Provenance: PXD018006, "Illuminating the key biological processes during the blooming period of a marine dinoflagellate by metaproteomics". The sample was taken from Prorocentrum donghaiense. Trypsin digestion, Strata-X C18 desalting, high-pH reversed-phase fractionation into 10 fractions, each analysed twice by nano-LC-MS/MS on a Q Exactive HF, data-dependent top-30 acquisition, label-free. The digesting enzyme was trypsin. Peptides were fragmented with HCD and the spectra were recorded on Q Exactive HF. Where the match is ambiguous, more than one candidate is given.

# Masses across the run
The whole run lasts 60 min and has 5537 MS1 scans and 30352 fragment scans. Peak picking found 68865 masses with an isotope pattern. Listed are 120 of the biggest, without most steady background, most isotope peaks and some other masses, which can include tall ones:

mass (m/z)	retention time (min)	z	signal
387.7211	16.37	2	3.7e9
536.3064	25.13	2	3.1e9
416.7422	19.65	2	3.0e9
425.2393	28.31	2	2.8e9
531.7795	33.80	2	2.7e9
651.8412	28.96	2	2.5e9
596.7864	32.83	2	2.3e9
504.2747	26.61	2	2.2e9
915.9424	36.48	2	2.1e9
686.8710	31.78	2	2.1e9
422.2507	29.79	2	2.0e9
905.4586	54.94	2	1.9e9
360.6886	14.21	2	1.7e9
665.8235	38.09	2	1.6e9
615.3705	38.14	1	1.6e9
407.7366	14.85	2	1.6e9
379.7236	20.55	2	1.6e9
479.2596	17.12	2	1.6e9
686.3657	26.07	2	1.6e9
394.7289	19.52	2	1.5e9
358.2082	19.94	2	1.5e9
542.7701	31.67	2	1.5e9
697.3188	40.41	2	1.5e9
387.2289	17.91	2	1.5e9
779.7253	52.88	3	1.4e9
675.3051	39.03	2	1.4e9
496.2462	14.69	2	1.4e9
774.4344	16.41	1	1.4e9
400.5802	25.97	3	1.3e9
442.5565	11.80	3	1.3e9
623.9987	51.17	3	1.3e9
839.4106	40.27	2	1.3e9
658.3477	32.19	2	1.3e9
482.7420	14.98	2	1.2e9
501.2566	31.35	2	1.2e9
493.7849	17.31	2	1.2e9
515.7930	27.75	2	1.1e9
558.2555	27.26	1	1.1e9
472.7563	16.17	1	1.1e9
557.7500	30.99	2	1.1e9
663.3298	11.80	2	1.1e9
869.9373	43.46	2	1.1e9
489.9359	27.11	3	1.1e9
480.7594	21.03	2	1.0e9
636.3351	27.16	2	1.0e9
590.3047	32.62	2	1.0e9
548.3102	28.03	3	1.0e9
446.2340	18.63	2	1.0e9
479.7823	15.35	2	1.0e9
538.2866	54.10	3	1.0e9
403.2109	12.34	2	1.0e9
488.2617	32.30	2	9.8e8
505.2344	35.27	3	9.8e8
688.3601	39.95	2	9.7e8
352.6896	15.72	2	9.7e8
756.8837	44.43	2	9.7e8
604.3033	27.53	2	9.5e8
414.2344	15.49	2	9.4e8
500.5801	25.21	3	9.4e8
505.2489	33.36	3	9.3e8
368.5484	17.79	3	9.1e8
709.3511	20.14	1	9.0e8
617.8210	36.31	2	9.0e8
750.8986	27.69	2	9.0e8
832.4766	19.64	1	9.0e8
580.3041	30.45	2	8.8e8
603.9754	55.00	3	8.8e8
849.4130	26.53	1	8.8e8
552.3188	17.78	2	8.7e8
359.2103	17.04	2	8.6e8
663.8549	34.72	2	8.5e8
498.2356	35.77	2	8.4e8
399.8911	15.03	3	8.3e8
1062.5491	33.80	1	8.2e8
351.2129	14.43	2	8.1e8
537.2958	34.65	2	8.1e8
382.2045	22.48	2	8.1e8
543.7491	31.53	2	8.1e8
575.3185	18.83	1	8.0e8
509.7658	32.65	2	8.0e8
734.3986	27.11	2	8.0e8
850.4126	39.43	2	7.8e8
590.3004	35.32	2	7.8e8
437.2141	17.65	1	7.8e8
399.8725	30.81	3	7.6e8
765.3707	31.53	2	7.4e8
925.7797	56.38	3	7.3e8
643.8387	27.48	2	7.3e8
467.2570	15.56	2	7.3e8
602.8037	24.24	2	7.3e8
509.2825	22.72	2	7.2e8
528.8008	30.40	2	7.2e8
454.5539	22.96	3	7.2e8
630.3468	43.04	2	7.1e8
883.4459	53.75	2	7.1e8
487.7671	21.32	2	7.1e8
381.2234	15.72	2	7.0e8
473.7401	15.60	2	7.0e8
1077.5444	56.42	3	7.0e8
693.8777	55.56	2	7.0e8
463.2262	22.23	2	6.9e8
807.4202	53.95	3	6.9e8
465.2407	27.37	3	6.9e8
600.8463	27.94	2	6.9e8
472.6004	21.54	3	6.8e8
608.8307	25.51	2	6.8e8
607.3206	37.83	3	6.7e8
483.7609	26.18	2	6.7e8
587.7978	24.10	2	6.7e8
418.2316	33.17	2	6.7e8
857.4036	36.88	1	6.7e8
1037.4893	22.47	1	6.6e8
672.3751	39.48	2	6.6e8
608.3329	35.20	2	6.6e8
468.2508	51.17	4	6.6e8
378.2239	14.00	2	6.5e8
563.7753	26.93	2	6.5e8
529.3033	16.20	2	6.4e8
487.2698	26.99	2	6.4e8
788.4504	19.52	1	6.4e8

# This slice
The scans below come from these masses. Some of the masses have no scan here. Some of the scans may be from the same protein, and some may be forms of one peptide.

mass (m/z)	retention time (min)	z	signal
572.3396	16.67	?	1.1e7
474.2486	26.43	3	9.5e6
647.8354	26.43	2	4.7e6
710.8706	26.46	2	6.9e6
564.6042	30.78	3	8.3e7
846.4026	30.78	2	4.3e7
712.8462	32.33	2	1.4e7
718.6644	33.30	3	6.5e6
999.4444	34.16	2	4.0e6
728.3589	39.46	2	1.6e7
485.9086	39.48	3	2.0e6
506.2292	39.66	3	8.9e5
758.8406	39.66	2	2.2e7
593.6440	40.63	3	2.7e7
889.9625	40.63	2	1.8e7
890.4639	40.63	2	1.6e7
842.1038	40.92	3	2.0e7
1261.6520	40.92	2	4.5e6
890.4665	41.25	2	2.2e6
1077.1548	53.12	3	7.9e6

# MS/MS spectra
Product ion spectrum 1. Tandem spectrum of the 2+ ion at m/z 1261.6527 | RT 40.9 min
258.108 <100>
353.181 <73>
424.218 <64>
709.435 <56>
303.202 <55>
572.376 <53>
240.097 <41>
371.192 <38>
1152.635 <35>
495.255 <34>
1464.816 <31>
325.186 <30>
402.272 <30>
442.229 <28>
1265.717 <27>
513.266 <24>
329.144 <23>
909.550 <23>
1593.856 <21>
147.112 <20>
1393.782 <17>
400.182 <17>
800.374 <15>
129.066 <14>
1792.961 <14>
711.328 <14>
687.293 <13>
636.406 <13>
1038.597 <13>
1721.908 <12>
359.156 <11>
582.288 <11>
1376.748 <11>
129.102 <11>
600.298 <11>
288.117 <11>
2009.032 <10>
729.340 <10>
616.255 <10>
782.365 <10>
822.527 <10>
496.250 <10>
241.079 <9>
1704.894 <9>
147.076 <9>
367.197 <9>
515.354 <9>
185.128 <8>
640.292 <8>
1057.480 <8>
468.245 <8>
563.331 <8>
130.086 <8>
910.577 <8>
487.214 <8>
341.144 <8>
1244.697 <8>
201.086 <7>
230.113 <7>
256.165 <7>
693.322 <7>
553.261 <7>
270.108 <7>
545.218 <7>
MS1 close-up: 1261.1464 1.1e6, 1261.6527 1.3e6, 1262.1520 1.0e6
Interpreted peaks: 147.112 y1+; 303.202 y3+; 402.272 y4+; 515.354 y5+; 572.376 y6+; 709.435 y7+; 909.550 y9+; 1038.597 y10+; 1152.635 y11+; 1265.717 y12+; 1393.782 y13+; 1464.816 y14+; 1593.856 y15+; 1721.908 y16+; 1792.961 y17+; 2009.032 y19+; 258.108 b2+; 371.192 b3+; 442.229 b4+; 513.266 b5+; 600.298 b6+; 729.340 b7+; 800.374 b8+; 1057.480 b10+; 129.102 y1-H2O+; 130.086 y1-NH3+; 1376.748 y13-NH3+; 1704.894 y16-NH3+; 240.097 b2-H2O+; 241.079 b2-NH3+; 353.181 b3-H2O+; 424.218 b4-H2O+; 495.255 b5-H2O+; 582.288 b6-H2O+; 711.328 b7-H2O+; 782.365 b8-H2O+; 230.113 a2+; 185.128 internal IA; 201.086 internal EA; 256.165 internal IAA; 270.108 internal ASE-H2O; 288.117 internal ASE; 329.144 internal EAQ; 359.156 internal AASE; 400.182 internal AQEA
Call: EQIAASEAQEAQLNESIHGLVGVK selected as M+1
Match confidence: very high
Next best: none
Protein: Uncharacterized protein (PCOR1329_LOCUS23340, A0ABN9RVA1, Prorocentrum cordatum)

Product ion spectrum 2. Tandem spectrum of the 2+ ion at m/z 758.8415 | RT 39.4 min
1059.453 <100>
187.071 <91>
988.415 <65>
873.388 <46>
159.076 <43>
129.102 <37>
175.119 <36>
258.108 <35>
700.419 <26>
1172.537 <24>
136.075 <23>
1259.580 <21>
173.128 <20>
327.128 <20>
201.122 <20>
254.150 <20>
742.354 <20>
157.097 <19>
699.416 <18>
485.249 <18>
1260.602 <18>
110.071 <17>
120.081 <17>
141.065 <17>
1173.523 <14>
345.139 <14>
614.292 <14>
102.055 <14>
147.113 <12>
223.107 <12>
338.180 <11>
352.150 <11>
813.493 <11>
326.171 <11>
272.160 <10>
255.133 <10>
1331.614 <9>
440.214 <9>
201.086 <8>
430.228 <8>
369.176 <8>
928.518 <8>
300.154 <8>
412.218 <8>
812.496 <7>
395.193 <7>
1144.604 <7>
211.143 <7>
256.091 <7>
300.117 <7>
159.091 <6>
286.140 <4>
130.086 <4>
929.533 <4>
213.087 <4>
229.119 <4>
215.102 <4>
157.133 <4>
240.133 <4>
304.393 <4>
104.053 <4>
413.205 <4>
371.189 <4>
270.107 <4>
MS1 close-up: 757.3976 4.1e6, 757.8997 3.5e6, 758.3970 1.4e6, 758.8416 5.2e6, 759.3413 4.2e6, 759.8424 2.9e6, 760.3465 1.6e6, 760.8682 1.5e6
Interpreted peaks: 175.119 y1+; 338.180 y2+; 485.249 y3+; 614.292 y4+; 742.354 y5+; 873.388 y6+; 988.415 y7+; 1059.453 y8+; 1172.537 y9+; 1259.580 y10+; 187.071 b2+; 258.108 b3+; 345.139 b4+; 327.128 b4-H2O+; 440.214 b5-H2O+; 159.076 a2+; 173.128 internal SL-CO; 201.086 internal EA; 201.122 internal SL; 254.150 internal ASL-H2O; 272.160 internal ASL; 300.154 internal LAD; 102.055 imm. E; 104.053 imm. M; 120.081 imm. F; 136.075 imm. Y
Call: GEASLADMQEFYR
Match confidence: very high
Next best: none
Protein: Uncharacterized protein (PCOR1329_LOCUS80409, A0ABN9XW87, Prorocentrum cordatum)

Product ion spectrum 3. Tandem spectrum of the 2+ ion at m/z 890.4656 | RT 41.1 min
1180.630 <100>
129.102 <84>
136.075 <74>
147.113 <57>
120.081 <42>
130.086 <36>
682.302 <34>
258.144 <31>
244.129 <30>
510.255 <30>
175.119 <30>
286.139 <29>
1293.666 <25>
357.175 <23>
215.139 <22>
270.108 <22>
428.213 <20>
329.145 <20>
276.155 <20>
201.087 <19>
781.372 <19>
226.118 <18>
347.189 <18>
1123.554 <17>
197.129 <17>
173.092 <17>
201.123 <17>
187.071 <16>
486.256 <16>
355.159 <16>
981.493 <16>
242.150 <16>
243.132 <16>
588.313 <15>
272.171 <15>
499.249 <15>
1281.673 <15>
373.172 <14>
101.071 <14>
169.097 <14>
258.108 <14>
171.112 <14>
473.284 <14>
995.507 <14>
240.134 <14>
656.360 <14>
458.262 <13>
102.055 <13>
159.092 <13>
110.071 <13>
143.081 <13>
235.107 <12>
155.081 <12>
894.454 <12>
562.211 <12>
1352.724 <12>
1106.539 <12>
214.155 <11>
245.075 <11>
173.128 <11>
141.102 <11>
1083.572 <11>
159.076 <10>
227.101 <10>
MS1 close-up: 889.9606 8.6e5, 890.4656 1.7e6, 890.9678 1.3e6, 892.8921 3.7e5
Interpreted peaks: 147.113 y1+; 276.155 y2+; 347.189 y3+; 510.255 y4+; 682.302 y6+; 781.372 y7+; 894.454 y8+; 995.507 y9+; 1123.554 y10+; 1293.666 y12+; 244.129 b2+; 373.172 b3+; 486.256 b4+; 656.360 b6+; 129.102 y1-H2O+; 130.086 y1-NH3+; 258.144 y2-H2O+; 1106.539 y10-NH3+; 226.118 b2-H2O+; 227.101 b2-NH3+; 355.159 b3-H2O+; 458.262 a4+; 101.071 imm. Q; 102.055 imm. E; 136.075 imm. Y
Call: KDEIGIQTLVGDYAEK selected as M+1
Match confidence: very high
Next best: none
Protein: Uncharacterized protein (PCOR1329_LOCUS6614, A0ABN9Q366, Prorocentrum cordatum)

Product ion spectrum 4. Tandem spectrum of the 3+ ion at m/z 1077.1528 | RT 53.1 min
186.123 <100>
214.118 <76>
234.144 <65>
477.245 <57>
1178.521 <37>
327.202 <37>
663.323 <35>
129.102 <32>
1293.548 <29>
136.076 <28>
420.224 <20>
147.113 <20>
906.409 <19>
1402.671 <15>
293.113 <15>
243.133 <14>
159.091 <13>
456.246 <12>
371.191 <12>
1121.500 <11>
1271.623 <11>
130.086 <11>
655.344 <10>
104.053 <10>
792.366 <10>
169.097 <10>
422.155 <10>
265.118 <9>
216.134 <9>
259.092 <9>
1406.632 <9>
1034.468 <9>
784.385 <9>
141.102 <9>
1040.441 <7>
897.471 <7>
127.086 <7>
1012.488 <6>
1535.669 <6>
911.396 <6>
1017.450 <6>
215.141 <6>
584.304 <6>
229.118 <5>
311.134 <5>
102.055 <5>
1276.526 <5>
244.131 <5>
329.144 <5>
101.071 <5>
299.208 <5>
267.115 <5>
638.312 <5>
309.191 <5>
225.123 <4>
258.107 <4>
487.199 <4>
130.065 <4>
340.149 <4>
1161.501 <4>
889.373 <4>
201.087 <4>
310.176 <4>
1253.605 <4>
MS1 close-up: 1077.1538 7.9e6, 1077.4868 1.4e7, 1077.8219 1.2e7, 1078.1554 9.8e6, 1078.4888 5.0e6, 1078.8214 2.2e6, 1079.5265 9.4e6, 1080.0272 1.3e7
Interpreted peaks: 147.113 y1+; 234.144 y2+; 420.224 y3+; 477.245 y4+; 663.323 y5+; 792.366 y6+; 906.409 y7+; 1034.468 y8+; 1121.500 y9+; 1178.521 y10+; 1293.548 y11+; 1406.632 y12+; 1535.669 y13+; 214.118 b2+; 327.202 b3+; 456.246 b4+; 584.304 b5+; 655.344 b6+; 784.385 b7+; 897.471 b8+; 1012.488 b9+; 1271.623 b11+; 1402.671 b12+; 129.102 y1-H2O+; 130.086 y1-NH3+; 216.134 y2-H2O+; 1017.450 y8-NH3+; 1161.501 y10-NH3+; 1276.526 y11-NH3+; 309.191 b3-H2O+; 310.176 b3-NH3+; 638.312 b6-NH3+; 186.123 a2+; 299.208 a3+; 201.087 internal AE; 225.123 internal LE-H2O; 229.118 internal LD; 243.133 internal LE; 244.131 internal DK; 258.107 internal EQ; 259.092 internal EE; 265.118 internal YE-CO; 293.113 internal YE; 311.134 internal EQA-H2O; 329.144 internal EQA; 371.191 internal LEQ; 422.155 internal YEE; 101.071 imm. Q; 102.055 imm. E; 104.053 imm. M; 136.076 imm. Y; 159.091 imm. W
Call: NVLEQAELDKMMYEELDGSQNEWGWSK
Match confidence: very high
Next best: none
Protein: phosphopyruvate hydratase (PCOR1329_LOCUS71909, A0ABN9X2B4, Prorocentrum cordatum)

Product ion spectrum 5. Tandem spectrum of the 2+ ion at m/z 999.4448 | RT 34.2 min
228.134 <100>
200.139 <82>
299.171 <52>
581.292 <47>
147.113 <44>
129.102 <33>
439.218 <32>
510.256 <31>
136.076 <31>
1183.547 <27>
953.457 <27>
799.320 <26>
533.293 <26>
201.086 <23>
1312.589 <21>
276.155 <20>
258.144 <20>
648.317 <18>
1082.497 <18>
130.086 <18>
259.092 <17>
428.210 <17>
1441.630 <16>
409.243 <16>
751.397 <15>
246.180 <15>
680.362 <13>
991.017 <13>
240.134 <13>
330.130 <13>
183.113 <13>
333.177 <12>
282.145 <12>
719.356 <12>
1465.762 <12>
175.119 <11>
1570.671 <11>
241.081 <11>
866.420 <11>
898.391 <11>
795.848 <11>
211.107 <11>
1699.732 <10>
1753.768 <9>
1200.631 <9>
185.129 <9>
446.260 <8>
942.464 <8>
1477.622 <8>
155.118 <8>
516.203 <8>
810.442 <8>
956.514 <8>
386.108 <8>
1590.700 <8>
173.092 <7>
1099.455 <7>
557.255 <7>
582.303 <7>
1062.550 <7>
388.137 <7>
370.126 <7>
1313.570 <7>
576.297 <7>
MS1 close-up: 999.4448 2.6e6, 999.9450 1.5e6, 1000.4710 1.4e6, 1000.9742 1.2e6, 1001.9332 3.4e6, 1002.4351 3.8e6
Interpreted peaks: none made
Call: unidentified

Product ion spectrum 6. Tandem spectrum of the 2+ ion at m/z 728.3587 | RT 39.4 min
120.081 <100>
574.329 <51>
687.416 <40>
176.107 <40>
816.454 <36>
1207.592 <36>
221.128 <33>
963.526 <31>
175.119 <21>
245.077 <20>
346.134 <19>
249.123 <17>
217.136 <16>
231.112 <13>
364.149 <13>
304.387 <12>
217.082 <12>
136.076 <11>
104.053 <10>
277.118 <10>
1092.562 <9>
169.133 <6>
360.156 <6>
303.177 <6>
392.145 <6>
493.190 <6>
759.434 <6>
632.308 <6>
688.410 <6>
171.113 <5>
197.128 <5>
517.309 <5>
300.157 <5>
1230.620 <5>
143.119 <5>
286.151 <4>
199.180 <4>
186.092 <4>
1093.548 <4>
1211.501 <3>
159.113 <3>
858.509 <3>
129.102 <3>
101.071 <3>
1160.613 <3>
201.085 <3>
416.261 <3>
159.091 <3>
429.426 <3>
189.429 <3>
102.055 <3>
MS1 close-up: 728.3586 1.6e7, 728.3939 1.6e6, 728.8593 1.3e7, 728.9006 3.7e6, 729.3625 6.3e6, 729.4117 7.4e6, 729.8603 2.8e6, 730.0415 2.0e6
Interpreted peaks: 175.119 y1+; 303.177 y2+; 416.261 y3+; 517.309 y4+; 574.329 y5+; 687.416 y6+; 816.454 y7+; 963.526 y8+; 1092.562 y9+; 1207.592 y10+; 249.123 b2+; 364.149 b3+; 493.190 b4+; 286.151 y2-NH3+; 231.112 b2-H2O+; 221.128 a2+; 143.119 internal LG-CO; 171.113 internal LG; 217.082 internal TD; 245.077 internal DE; 277.118 internal EF; 300.157 internal ELG; 392.145 internal DEF; 101.071 imm. Q; 102.055 imm. E; 120.081 imm. F
Call: FTDEFELGTIQR
Match confidence: very high
Next best: none
Protein: Uncharacterized protein (PCOR1329_LOCUS77183, A0ABN9XN97, Prorocentrum cordatum)

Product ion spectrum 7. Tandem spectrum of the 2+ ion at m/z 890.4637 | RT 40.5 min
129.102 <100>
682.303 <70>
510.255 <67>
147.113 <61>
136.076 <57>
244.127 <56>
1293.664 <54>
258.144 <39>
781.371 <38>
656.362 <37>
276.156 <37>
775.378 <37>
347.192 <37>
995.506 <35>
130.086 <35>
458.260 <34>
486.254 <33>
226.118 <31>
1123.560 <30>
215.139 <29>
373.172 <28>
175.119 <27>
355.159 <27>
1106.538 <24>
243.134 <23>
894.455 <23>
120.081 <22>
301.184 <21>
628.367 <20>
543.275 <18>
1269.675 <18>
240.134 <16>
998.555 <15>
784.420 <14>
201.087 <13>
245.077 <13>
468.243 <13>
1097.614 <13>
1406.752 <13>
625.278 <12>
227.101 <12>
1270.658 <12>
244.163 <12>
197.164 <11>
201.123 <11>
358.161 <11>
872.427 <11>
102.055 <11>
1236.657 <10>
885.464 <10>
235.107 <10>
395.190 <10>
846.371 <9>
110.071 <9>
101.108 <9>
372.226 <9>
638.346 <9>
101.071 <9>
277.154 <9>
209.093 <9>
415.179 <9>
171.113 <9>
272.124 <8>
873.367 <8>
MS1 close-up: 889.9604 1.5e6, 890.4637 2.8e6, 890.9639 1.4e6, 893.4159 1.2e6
Interpreted peaks: 147.113 y1+; 276.156 y2+; 347.192 y3+; 510.255 y4+; 625.278 y5+; 682.303 y6+; 781.371 y7+; 894.455 y8+; 995.506 y9+; 1123.560 y10+; 1236.657 y11+; 1293.664 y12+; 1406.752 y13+; 244.127 b2+; 373.172 b3+; 486.254 b4+; 543.275 b5+; 656.362 b6+; 784.420 b7+; 885.464 b8+; 998.555 b9+; 1097.614 b10+; 1269.675 b12+; 129.102 y1-H2O+; 130.086 y1-NH3+; 258.144 y2-H2O+; 1106.538 y10-NH3+; 226.118 b2-H2O+; 227.101 b2-NH3+; 355.159 b3-H2O+; 468.243 b4-H2O+; 638.346 b6-H2O+; 101.108 a1+; 458.260 a4+; 628.367 a6+; 171.113 internal IG; 201.087 internal AE; 215.139 internal TL; 235.107 internal YA; 243.134 internal EI; 245.077 internal DE; 272.124 internal VGD; 358.161 internal DEI; 415.179 internal DEIG; 101.071 imm. Q; 102.055 imm. E; 136.076 imm. Y
Call: KDEIGIQTLVGDYAEK selected as M+1
Match confidence: very high
Next best: none
Protein: Uncharacterized protein (PCOR1329_LOCUS6614, A0ABN9Q366, Prorocentrum cordatum)

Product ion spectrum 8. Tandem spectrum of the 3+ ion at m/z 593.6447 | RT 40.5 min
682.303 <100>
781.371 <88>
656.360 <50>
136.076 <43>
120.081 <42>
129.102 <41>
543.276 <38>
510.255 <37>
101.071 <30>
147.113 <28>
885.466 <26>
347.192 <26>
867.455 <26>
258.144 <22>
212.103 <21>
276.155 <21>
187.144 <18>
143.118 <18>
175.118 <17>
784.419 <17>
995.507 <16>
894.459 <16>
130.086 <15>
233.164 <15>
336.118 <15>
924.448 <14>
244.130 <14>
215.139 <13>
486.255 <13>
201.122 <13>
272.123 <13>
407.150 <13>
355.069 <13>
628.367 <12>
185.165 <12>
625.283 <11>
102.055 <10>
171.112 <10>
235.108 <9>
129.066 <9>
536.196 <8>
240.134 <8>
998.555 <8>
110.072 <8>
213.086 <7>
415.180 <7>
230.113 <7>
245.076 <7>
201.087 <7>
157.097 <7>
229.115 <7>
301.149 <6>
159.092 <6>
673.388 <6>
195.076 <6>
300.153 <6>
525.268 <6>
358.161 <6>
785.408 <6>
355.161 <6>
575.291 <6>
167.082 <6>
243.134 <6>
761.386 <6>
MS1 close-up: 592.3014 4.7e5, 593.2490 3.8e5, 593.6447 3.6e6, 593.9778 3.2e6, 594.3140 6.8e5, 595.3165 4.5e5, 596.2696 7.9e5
Interpreted peaks: 147.113 y1+; 276.155 y2+; 347.192 y3+; 510.255 y4+; 625.283 y5+; 682.303 y6+; 781.371 y7+; 894.459 y8+; 995.507 y9+; 244.130 b2+; 486.255 b4+; 543.276 b5+; 656.360 b6+; 784.419 b7+; 885.466 b8+; 998.555 b9+; 129.102 y1-H2O+; 130.086 y1-NH3+; 258.144 y2-H2O+; 355.161 b3-H2O+; 525.268 b5-H2O+; 867.455 b8-H2O+; 628.367 a6+; 143.118 internal IG-CO; 157.097 internal VG; 171.112 internal IG; 187.144 internal TL-CO; 201.087 internal AE; 212.103 internal QT-H2O; 215.139 internal TL; 230.113 internal QT; 235.108 internal YA; 243.134 internal EI; 245.076 internal DE; 272.123 internal VGD; 300.153 internal EIG; 336.118 internal GDY; 358.161 internal DEI; 415.180 internal DEIG; 101.071 imm. Q; 102.055 imm. E; 136.076 imm. Y
Call: KDEIGIQTLVGDYAEK
Match confidence: very high
Next best: none
Protein: Uncharacterized protein (PCOR1329_LOCUS6614, A0ABN9Q366, Prorocentrum cordatum)

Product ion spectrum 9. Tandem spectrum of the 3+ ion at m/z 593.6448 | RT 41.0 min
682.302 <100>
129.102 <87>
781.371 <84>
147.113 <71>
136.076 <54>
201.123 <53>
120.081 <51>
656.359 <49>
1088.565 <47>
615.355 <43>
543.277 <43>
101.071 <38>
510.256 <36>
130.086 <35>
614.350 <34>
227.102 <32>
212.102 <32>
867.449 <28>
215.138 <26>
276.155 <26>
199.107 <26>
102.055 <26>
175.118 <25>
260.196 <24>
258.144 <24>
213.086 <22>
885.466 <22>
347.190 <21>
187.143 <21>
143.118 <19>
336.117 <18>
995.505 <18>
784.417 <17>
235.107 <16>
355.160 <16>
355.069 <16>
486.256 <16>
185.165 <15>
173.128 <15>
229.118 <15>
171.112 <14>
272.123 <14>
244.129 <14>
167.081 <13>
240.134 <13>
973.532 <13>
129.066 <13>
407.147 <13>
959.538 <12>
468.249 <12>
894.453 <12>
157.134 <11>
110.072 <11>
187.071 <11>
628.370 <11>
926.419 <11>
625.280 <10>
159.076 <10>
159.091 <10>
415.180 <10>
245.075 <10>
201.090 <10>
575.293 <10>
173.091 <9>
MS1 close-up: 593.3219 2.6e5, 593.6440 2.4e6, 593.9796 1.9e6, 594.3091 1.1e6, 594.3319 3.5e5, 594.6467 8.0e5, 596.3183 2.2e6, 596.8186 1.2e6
The same precursor as scan 8. Recurring here: that scan's y2+, y3+, y4+, y5+, y6+, y7+, y8+ and y9+.
Interpreted peaks: 147.113 y1+; 276.155 y2+; 347.190 y3+; 510.256 y4+; 625.280 y5+; 682.302 y6+; 781.371 y7+; 894.453 y8+; 995.505 y9+; 244.129 b2+; 486.256 b4+; 543.277 b5+; 656.359 b6+; 784.417 b7+; 885.466 b8+; 129.102 y1-H2O+; 130.086 y1-NH3+; 258.144 y2-H2O+; 227.102 b2-NH3+; 355.160 b3-H2O+; 468.249 b4-H2O+; 867.449 b8-H2O+; 628.370 a6+; 143.118 internal IG-CO; 171.112 internal IG; 187.143 internal TL-CO; 215.138 internal TL; 235.107 internal YA; 245.075 internal DE; 272.123 internal VGD; 336.117 internal GDY; 415.180 internal DEIG; 101.071 imm. Q; 102.055 imm. E; 136.076 imm. Y
Call: KDEIGIQTLVGDYAEK
Match confidence: very high
Next best: none
Protein: Uncharacterized protein (PCOR1329_LOCUS6614, A0ABN9Q366, Prorocentrum cordatum)

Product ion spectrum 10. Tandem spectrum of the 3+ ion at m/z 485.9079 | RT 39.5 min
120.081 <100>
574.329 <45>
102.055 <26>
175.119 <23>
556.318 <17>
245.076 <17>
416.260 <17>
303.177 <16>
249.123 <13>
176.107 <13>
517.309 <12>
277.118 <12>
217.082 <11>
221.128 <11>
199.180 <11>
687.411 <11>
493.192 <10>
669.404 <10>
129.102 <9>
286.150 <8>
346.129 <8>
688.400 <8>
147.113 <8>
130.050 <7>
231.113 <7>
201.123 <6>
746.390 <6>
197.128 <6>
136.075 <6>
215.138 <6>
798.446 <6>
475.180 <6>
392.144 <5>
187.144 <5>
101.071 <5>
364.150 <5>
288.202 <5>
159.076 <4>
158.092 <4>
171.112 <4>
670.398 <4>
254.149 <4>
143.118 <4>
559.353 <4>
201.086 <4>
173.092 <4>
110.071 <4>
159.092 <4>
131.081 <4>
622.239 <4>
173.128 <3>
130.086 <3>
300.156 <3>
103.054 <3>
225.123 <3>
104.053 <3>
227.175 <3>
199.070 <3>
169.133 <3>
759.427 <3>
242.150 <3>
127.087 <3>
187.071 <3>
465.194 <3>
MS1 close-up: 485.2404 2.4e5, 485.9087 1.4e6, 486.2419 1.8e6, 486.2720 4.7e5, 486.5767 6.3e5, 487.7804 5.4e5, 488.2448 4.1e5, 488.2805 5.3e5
The same neutral mass as scan 6, at another charge and at about the same time. Shared peaks include that scan's b3+, b4+, y1+, y2+, y3+, y4+, y5+ and y6+.
Interpreted peaks: 175.119 y1+; 303.177 y2+; 416.260 y3+; 517.309 y4+; 574.329 y5+; 687.411 y6+; 249.123 b2+; 364.150 b3+; 493.192 b4+; 158.092 y1-NH3+; 286.150 y2-NH3+; 556.318 y5-H2O+; 669.404 y6-H2O+; 798.446 y7-H2O+; 231.113 b2-H2O+; 475.180 b4-H2O+; 221.128 a2+; 465.194 a4+; 131.081 internal GT-CO; 143.118 internal LG-CO; 159.076 internal GT; 171.112 internal LG; 187.144 internal TI-CO; 197.128 internal TI-H2O; 199.070 internal TD-H2O; 215.138 internal TI; 217.082 internal TD; 242.150 internal IQ; 245.076 internal DE; 277.118 internal EF; 300.156 internal ELG; 392.144 internal DEF; 101.071 imm. Q; 102.055 imm. E; 120.081 imm. F
Call: FTDEFELGTIQR
Match confidence: very high
Next best: none
Protein: Uncharacterized protein (PCOR1329_LOCUS77183, A0ABN9XN97, Prorocentrum cordatum)

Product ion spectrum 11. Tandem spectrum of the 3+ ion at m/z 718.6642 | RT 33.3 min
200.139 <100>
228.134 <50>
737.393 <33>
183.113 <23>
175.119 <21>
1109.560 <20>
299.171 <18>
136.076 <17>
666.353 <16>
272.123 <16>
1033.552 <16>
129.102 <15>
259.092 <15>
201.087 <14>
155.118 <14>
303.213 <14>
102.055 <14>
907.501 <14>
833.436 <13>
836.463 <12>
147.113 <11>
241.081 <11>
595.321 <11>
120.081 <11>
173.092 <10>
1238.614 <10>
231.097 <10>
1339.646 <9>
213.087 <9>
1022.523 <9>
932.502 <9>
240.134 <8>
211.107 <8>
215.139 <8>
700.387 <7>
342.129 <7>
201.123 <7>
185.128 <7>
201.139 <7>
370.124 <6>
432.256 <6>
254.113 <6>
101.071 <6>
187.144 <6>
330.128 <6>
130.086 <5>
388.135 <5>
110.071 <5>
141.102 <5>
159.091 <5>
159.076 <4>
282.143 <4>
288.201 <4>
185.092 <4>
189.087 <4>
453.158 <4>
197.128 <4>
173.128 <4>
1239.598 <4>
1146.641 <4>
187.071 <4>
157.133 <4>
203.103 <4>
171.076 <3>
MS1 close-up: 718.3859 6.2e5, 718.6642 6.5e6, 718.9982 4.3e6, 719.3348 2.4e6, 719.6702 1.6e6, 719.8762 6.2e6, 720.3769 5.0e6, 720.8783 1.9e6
Interpreted peaks: none made
Call: not identified

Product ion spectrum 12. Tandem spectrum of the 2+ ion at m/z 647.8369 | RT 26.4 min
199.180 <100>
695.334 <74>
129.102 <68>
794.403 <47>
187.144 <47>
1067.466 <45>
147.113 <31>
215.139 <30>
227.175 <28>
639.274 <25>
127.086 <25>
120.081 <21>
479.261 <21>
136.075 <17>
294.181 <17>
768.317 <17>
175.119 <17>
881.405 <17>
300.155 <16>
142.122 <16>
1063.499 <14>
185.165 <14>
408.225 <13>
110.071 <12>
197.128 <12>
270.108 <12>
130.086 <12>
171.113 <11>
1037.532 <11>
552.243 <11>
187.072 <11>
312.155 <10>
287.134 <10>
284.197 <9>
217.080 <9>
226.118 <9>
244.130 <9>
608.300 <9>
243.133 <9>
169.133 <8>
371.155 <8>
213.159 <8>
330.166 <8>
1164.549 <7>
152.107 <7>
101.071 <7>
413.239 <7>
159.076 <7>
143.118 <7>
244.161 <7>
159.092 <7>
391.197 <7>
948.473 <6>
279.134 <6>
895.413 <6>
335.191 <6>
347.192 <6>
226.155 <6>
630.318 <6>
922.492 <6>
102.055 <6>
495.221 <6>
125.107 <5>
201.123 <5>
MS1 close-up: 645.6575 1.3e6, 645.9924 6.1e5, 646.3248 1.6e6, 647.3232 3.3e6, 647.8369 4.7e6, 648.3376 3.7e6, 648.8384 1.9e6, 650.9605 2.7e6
Interpreted peaks: 147.113 y1+; 294.181 y2+; 408.225 y3+; 479.261 y4+; 608.300 y5+; 695.334 y6+; 794.403 y7+; 215.139 b2+; 330.166 b3+; 129.102 y1-H2O+; 130.086 y1-NH3+; 391.197 y3-NH3+; 948.473 y8-NH3+; 1063.499 y9-NH3+; 1164.549 y10-NH3+; 197.128 b2-H2O+; 312.155 b3-H2O+; 187.144 a2+; 102.055 imm. E; 120.081 imm. F
Call: LTDK[Carbamyl]VSEANFK
Match confidence: high
Next best: none
Protein: Uncharacterized protein (PCOR1329_LOCUS23340, A0ABN9RVA1, Prorocentrum cordatum)

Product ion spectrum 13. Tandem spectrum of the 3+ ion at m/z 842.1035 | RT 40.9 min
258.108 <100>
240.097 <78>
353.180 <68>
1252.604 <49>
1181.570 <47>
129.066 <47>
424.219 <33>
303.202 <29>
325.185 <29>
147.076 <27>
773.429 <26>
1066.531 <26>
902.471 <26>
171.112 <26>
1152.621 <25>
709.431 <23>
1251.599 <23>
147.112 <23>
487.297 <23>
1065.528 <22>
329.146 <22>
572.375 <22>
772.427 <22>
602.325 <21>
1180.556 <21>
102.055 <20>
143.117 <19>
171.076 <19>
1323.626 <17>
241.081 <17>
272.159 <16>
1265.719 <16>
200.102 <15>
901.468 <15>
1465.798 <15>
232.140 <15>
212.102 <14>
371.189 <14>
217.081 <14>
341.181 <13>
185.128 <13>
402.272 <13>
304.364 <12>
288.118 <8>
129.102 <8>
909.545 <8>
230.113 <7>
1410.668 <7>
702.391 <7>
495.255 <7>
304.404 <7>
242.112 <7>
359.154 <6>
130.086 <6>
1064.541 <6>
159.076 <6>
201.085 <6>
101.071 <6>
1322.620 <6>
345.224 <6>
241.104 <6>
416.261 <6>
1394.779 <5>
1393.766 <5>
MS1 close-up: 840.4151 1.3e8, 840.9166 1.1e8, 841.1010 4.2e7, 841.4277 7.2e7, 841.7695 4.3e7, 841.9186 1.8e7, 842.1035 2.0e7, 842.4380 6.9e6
Interpreted peaks: 147.112 y1+; 303.202 y3+; 402.272 y4+; 572.375 y6+; 709.431 y7+; 909.545 y9+; 1152.621 y11+; 1265.719 y12+; 1393.766 y13+; 258.108 b2+; 371.189 b3+; 129.102 y1-H2O+; 130.086 y1-NH3+; 240.097 b2-H2O+; 241.081 b2-NH3+; 353.180 b3-H2O+; 424.219 b4-H2O+; 495.255 b5-H2O+; 102.055 a1+; 230.113 a2+; 143.117 internal GL-CO; 159.076 internal AS; 171.112 internal GL; 185.128 internal IA; 200.102 internal AQ; 201.085 internal EA; 217.081 internal SE; 288.118 internal ASE; 329.146 internal EAQ; 359.154 internal AASE; 101.071 imm. Q; 1394.779 y13+ isotope
Call: EQIAASEAQEAQLNESIHGLVGVK selected as M+3
Match confidence: high
Next best: none
Protein: Uncharacterized protein (PCOR1329_LOCUS23340, A0ABN9RVA1, Prorocentrum cordatum)

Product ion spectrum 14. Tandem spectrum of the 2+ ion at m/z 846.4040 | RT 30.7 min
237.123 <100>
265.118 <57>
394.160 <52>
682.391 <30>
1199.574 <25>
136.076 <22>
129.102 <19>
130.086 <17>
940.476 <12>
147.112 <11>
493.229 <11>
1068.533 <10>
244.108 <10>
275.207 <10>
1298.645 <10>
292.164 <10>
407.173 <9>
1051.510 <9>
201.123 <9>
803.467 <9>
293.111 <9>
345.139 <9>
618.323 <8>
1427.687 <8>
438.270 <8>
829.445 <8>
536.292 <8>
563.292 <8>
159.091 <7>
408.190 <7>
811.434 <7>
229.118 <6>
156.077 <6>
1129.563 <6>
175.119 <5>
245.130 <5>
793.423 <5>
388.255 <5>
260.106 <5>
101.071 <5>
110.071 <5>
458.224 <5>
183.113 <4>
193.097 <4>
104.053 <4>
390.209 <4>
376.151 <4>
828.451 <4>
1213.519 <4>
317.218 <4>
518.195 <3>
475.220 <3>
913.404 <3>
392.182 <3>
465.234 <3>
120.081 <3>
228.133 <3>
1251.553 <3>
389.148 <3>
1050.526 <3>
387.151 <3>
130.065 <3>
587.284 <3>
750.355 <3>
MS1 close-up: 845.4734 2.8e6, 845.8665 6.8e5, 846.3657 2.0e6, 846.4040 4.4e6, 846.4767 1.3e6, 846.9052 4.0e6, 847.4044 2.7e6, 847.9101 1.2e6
Interpreted peaks: 147.112 y1+; 275.207 y2+; 438.270 y3+; 682.391 y5+; 811.434 y6+; 940.476 y7+; 1068.533 y8+; 1199.574 y9+; 1298.645 y10+; 1427.687 y11+; 265.118 b2+; 394.160 b3+; 493.229 b4+; 129.102 y1-H2O+; 130.086 y1-NH3+; 793.423 y6-H2O+; 1050.526 y8-H2O+; 1051.510 y8-NH3+; 376.151 b3-H2O+; 475.220 b4-H2O+; 237.123 a2+; 465.234 a4+; 201.123 internal EV-CO; 229.118 internal EV; 245.130 internal PF; 260.106 internal MQ; 292.164 internal YK; 293.111 internal YE; 387.151 internal QEE; 389.148 internal MQE; 392.182 internal YEV; 408.190 internal PFY; 101.071 imm. Q; 104.053 imm. M; 120.081 imm. F; 136.076 imm. Y
Call: TYEVMQEEPFYKK
Match confidence: very high
Next best: none
Protein: sulfate adenylyltransferase (PCOR1329_LOCUS52649, A0ABN9UZV7, Prorocentrum cordatum)

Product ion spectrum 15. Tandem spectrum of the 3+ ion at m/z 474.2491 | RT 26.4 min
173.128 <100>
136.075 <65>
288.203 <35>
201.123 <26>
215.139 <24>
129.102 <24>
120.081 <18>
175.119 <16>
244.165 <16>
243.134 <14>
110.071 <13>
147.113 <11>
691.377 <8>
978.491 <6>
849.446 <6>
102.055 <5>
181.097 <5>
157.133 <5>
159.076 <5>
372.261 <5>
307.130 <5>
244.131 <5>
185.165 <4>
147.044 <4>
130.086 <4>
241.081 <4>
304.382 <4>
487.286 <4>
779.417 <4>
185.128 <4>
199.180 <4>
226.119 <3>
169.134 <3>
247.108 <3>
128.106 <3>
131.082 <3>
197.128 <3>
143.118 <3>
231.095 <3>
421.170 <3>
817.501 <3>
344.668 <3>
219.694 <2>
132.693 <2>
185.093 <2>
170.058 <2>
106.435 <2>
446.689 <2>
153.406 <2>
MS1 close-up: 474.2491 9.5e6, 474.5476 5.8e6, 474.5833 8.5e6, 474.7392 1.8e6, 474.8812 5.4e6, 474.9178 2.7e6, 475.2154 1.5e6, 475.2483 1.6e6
Interpreted peaks: 147.113 y1+; 244.165 y2+; 372.261 y3+; 487.286 y4+; 691.377 y6+; 849.446 y8+; 978.491 y9+; 201.123 b2+; 129.102 y1-H2O+; 130.086 y1-NH3+; 173.128 a2+; 131.082 internal GT-CO; 159.076 internal GT; 215.139 internal IE-CO; 243.134 internal IE; 244.131 internal DK; 421.170 internal TGFD; 102.055 imm. E; 120.081 imm. F
Call: SLIEEGTGFDKPK
Match confidence: very high
Next best: none
Protein: peptidylprolyl isomerase (PCOR1329_LOCUS21450, A0ABN9RKP4, Prorocentrum cordatum)

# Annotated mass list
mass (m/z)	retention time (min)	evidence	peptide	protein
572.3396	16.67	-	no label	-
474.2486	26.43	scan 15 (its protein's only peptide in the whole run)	SLIEEGTGFDKPK	peptidylprolyl isomerase (A0ABN9RKP4) (rests on one peptide)
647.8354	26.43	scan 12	LTDK[Carbamyl]VSEANFK	Uncharacterized protein (A0ABN9RVA1)
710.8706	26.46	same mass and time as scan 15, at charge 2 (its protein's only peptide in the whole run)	SLIEEGTGFDKPK	peptidylprolyl isomerase (A0ABN9RKP4) (rests on one peptide)
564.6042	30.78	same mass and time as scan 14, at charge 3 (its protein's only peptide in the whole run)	TYEVMQEEPFYKK	sulfate adenylyltransferase (A0ABN9UZV7) (rests on one peptide)
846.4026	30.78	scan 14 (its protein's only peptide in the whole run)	TYEVMQEEPFYKK	sulfate adenylyltransferase (A0ABN9UZV7) (rests on one peptide)
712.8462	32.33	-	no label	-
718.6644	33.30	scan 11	no label	-
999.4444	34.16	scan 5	no label	-
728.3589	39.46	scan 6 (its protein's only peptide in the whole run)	FTDEFELGTIQR	Uncharacterized protein (A0ABN9XN97) (rests on one peptide)
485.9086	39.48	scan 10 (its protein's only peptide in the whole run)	FTDEFELGTIQR	Uncharacterized protein (A0ABN9XN97) (rests on one peptide)
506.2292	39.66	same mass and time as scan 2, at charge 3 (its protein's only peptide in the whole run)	GEASLADMQEFYR	Uncharacterized protein (A0ABN9XW87) (rests on one peptide)
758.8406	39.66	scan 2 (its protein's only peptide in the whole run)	GEASLADMQEFYR	Uncharacterized protein (A0ABN9XW87) (rests on one peptide)
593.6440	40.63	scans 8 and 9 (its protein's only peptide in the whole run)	KDEIGIQTLVGDYAEK	Uncharacterized protein (A0ABN9Q366) (rests on one peptide)
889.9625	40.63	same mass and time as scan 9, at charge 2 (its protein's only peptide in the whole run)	KDEIGIQTLVGDYAEK	Uncharacterized protein (A0ABN9Q366) (rests on one peptide)
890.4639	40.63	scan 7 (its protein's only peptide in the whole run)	KDEIGIQTLVGDYAEK selected as M+1	Uncharacterized protein (A0ABN9Q366) (rests on one peptide)
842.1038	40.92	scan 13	EQIAASEAQEAQLNESIHGLVGVK selected as M+3	Uncharacterized protein (A0ABN9RVA1)
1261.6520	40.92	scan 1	EQIAASEAQEAQLNESIHGLVGVK selected as M+1	Uncharacterized protein (A0ABN9RVA1)
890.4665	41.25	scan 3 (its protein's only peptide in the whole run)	KDEIGIQTLVGDYAEK selected as M+1	Uncharacterized protein (A0ABN9Q366) (rests on one peptide)
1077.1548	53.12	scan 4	NVLEQAELDKMMYEELDGSQNEWGWSK	phosphopyruvate hydratase (A0ABN9X2B4)

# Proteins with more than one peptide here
- Scans 1, 12 and 13: 2 peptides of Uncharacterized protein (PCOR1329_LOCUS23340, A0ABN9RVA1, Prorocentrum cordatum). These scans cover residues 353-376 and 505-515 of its 681 residues.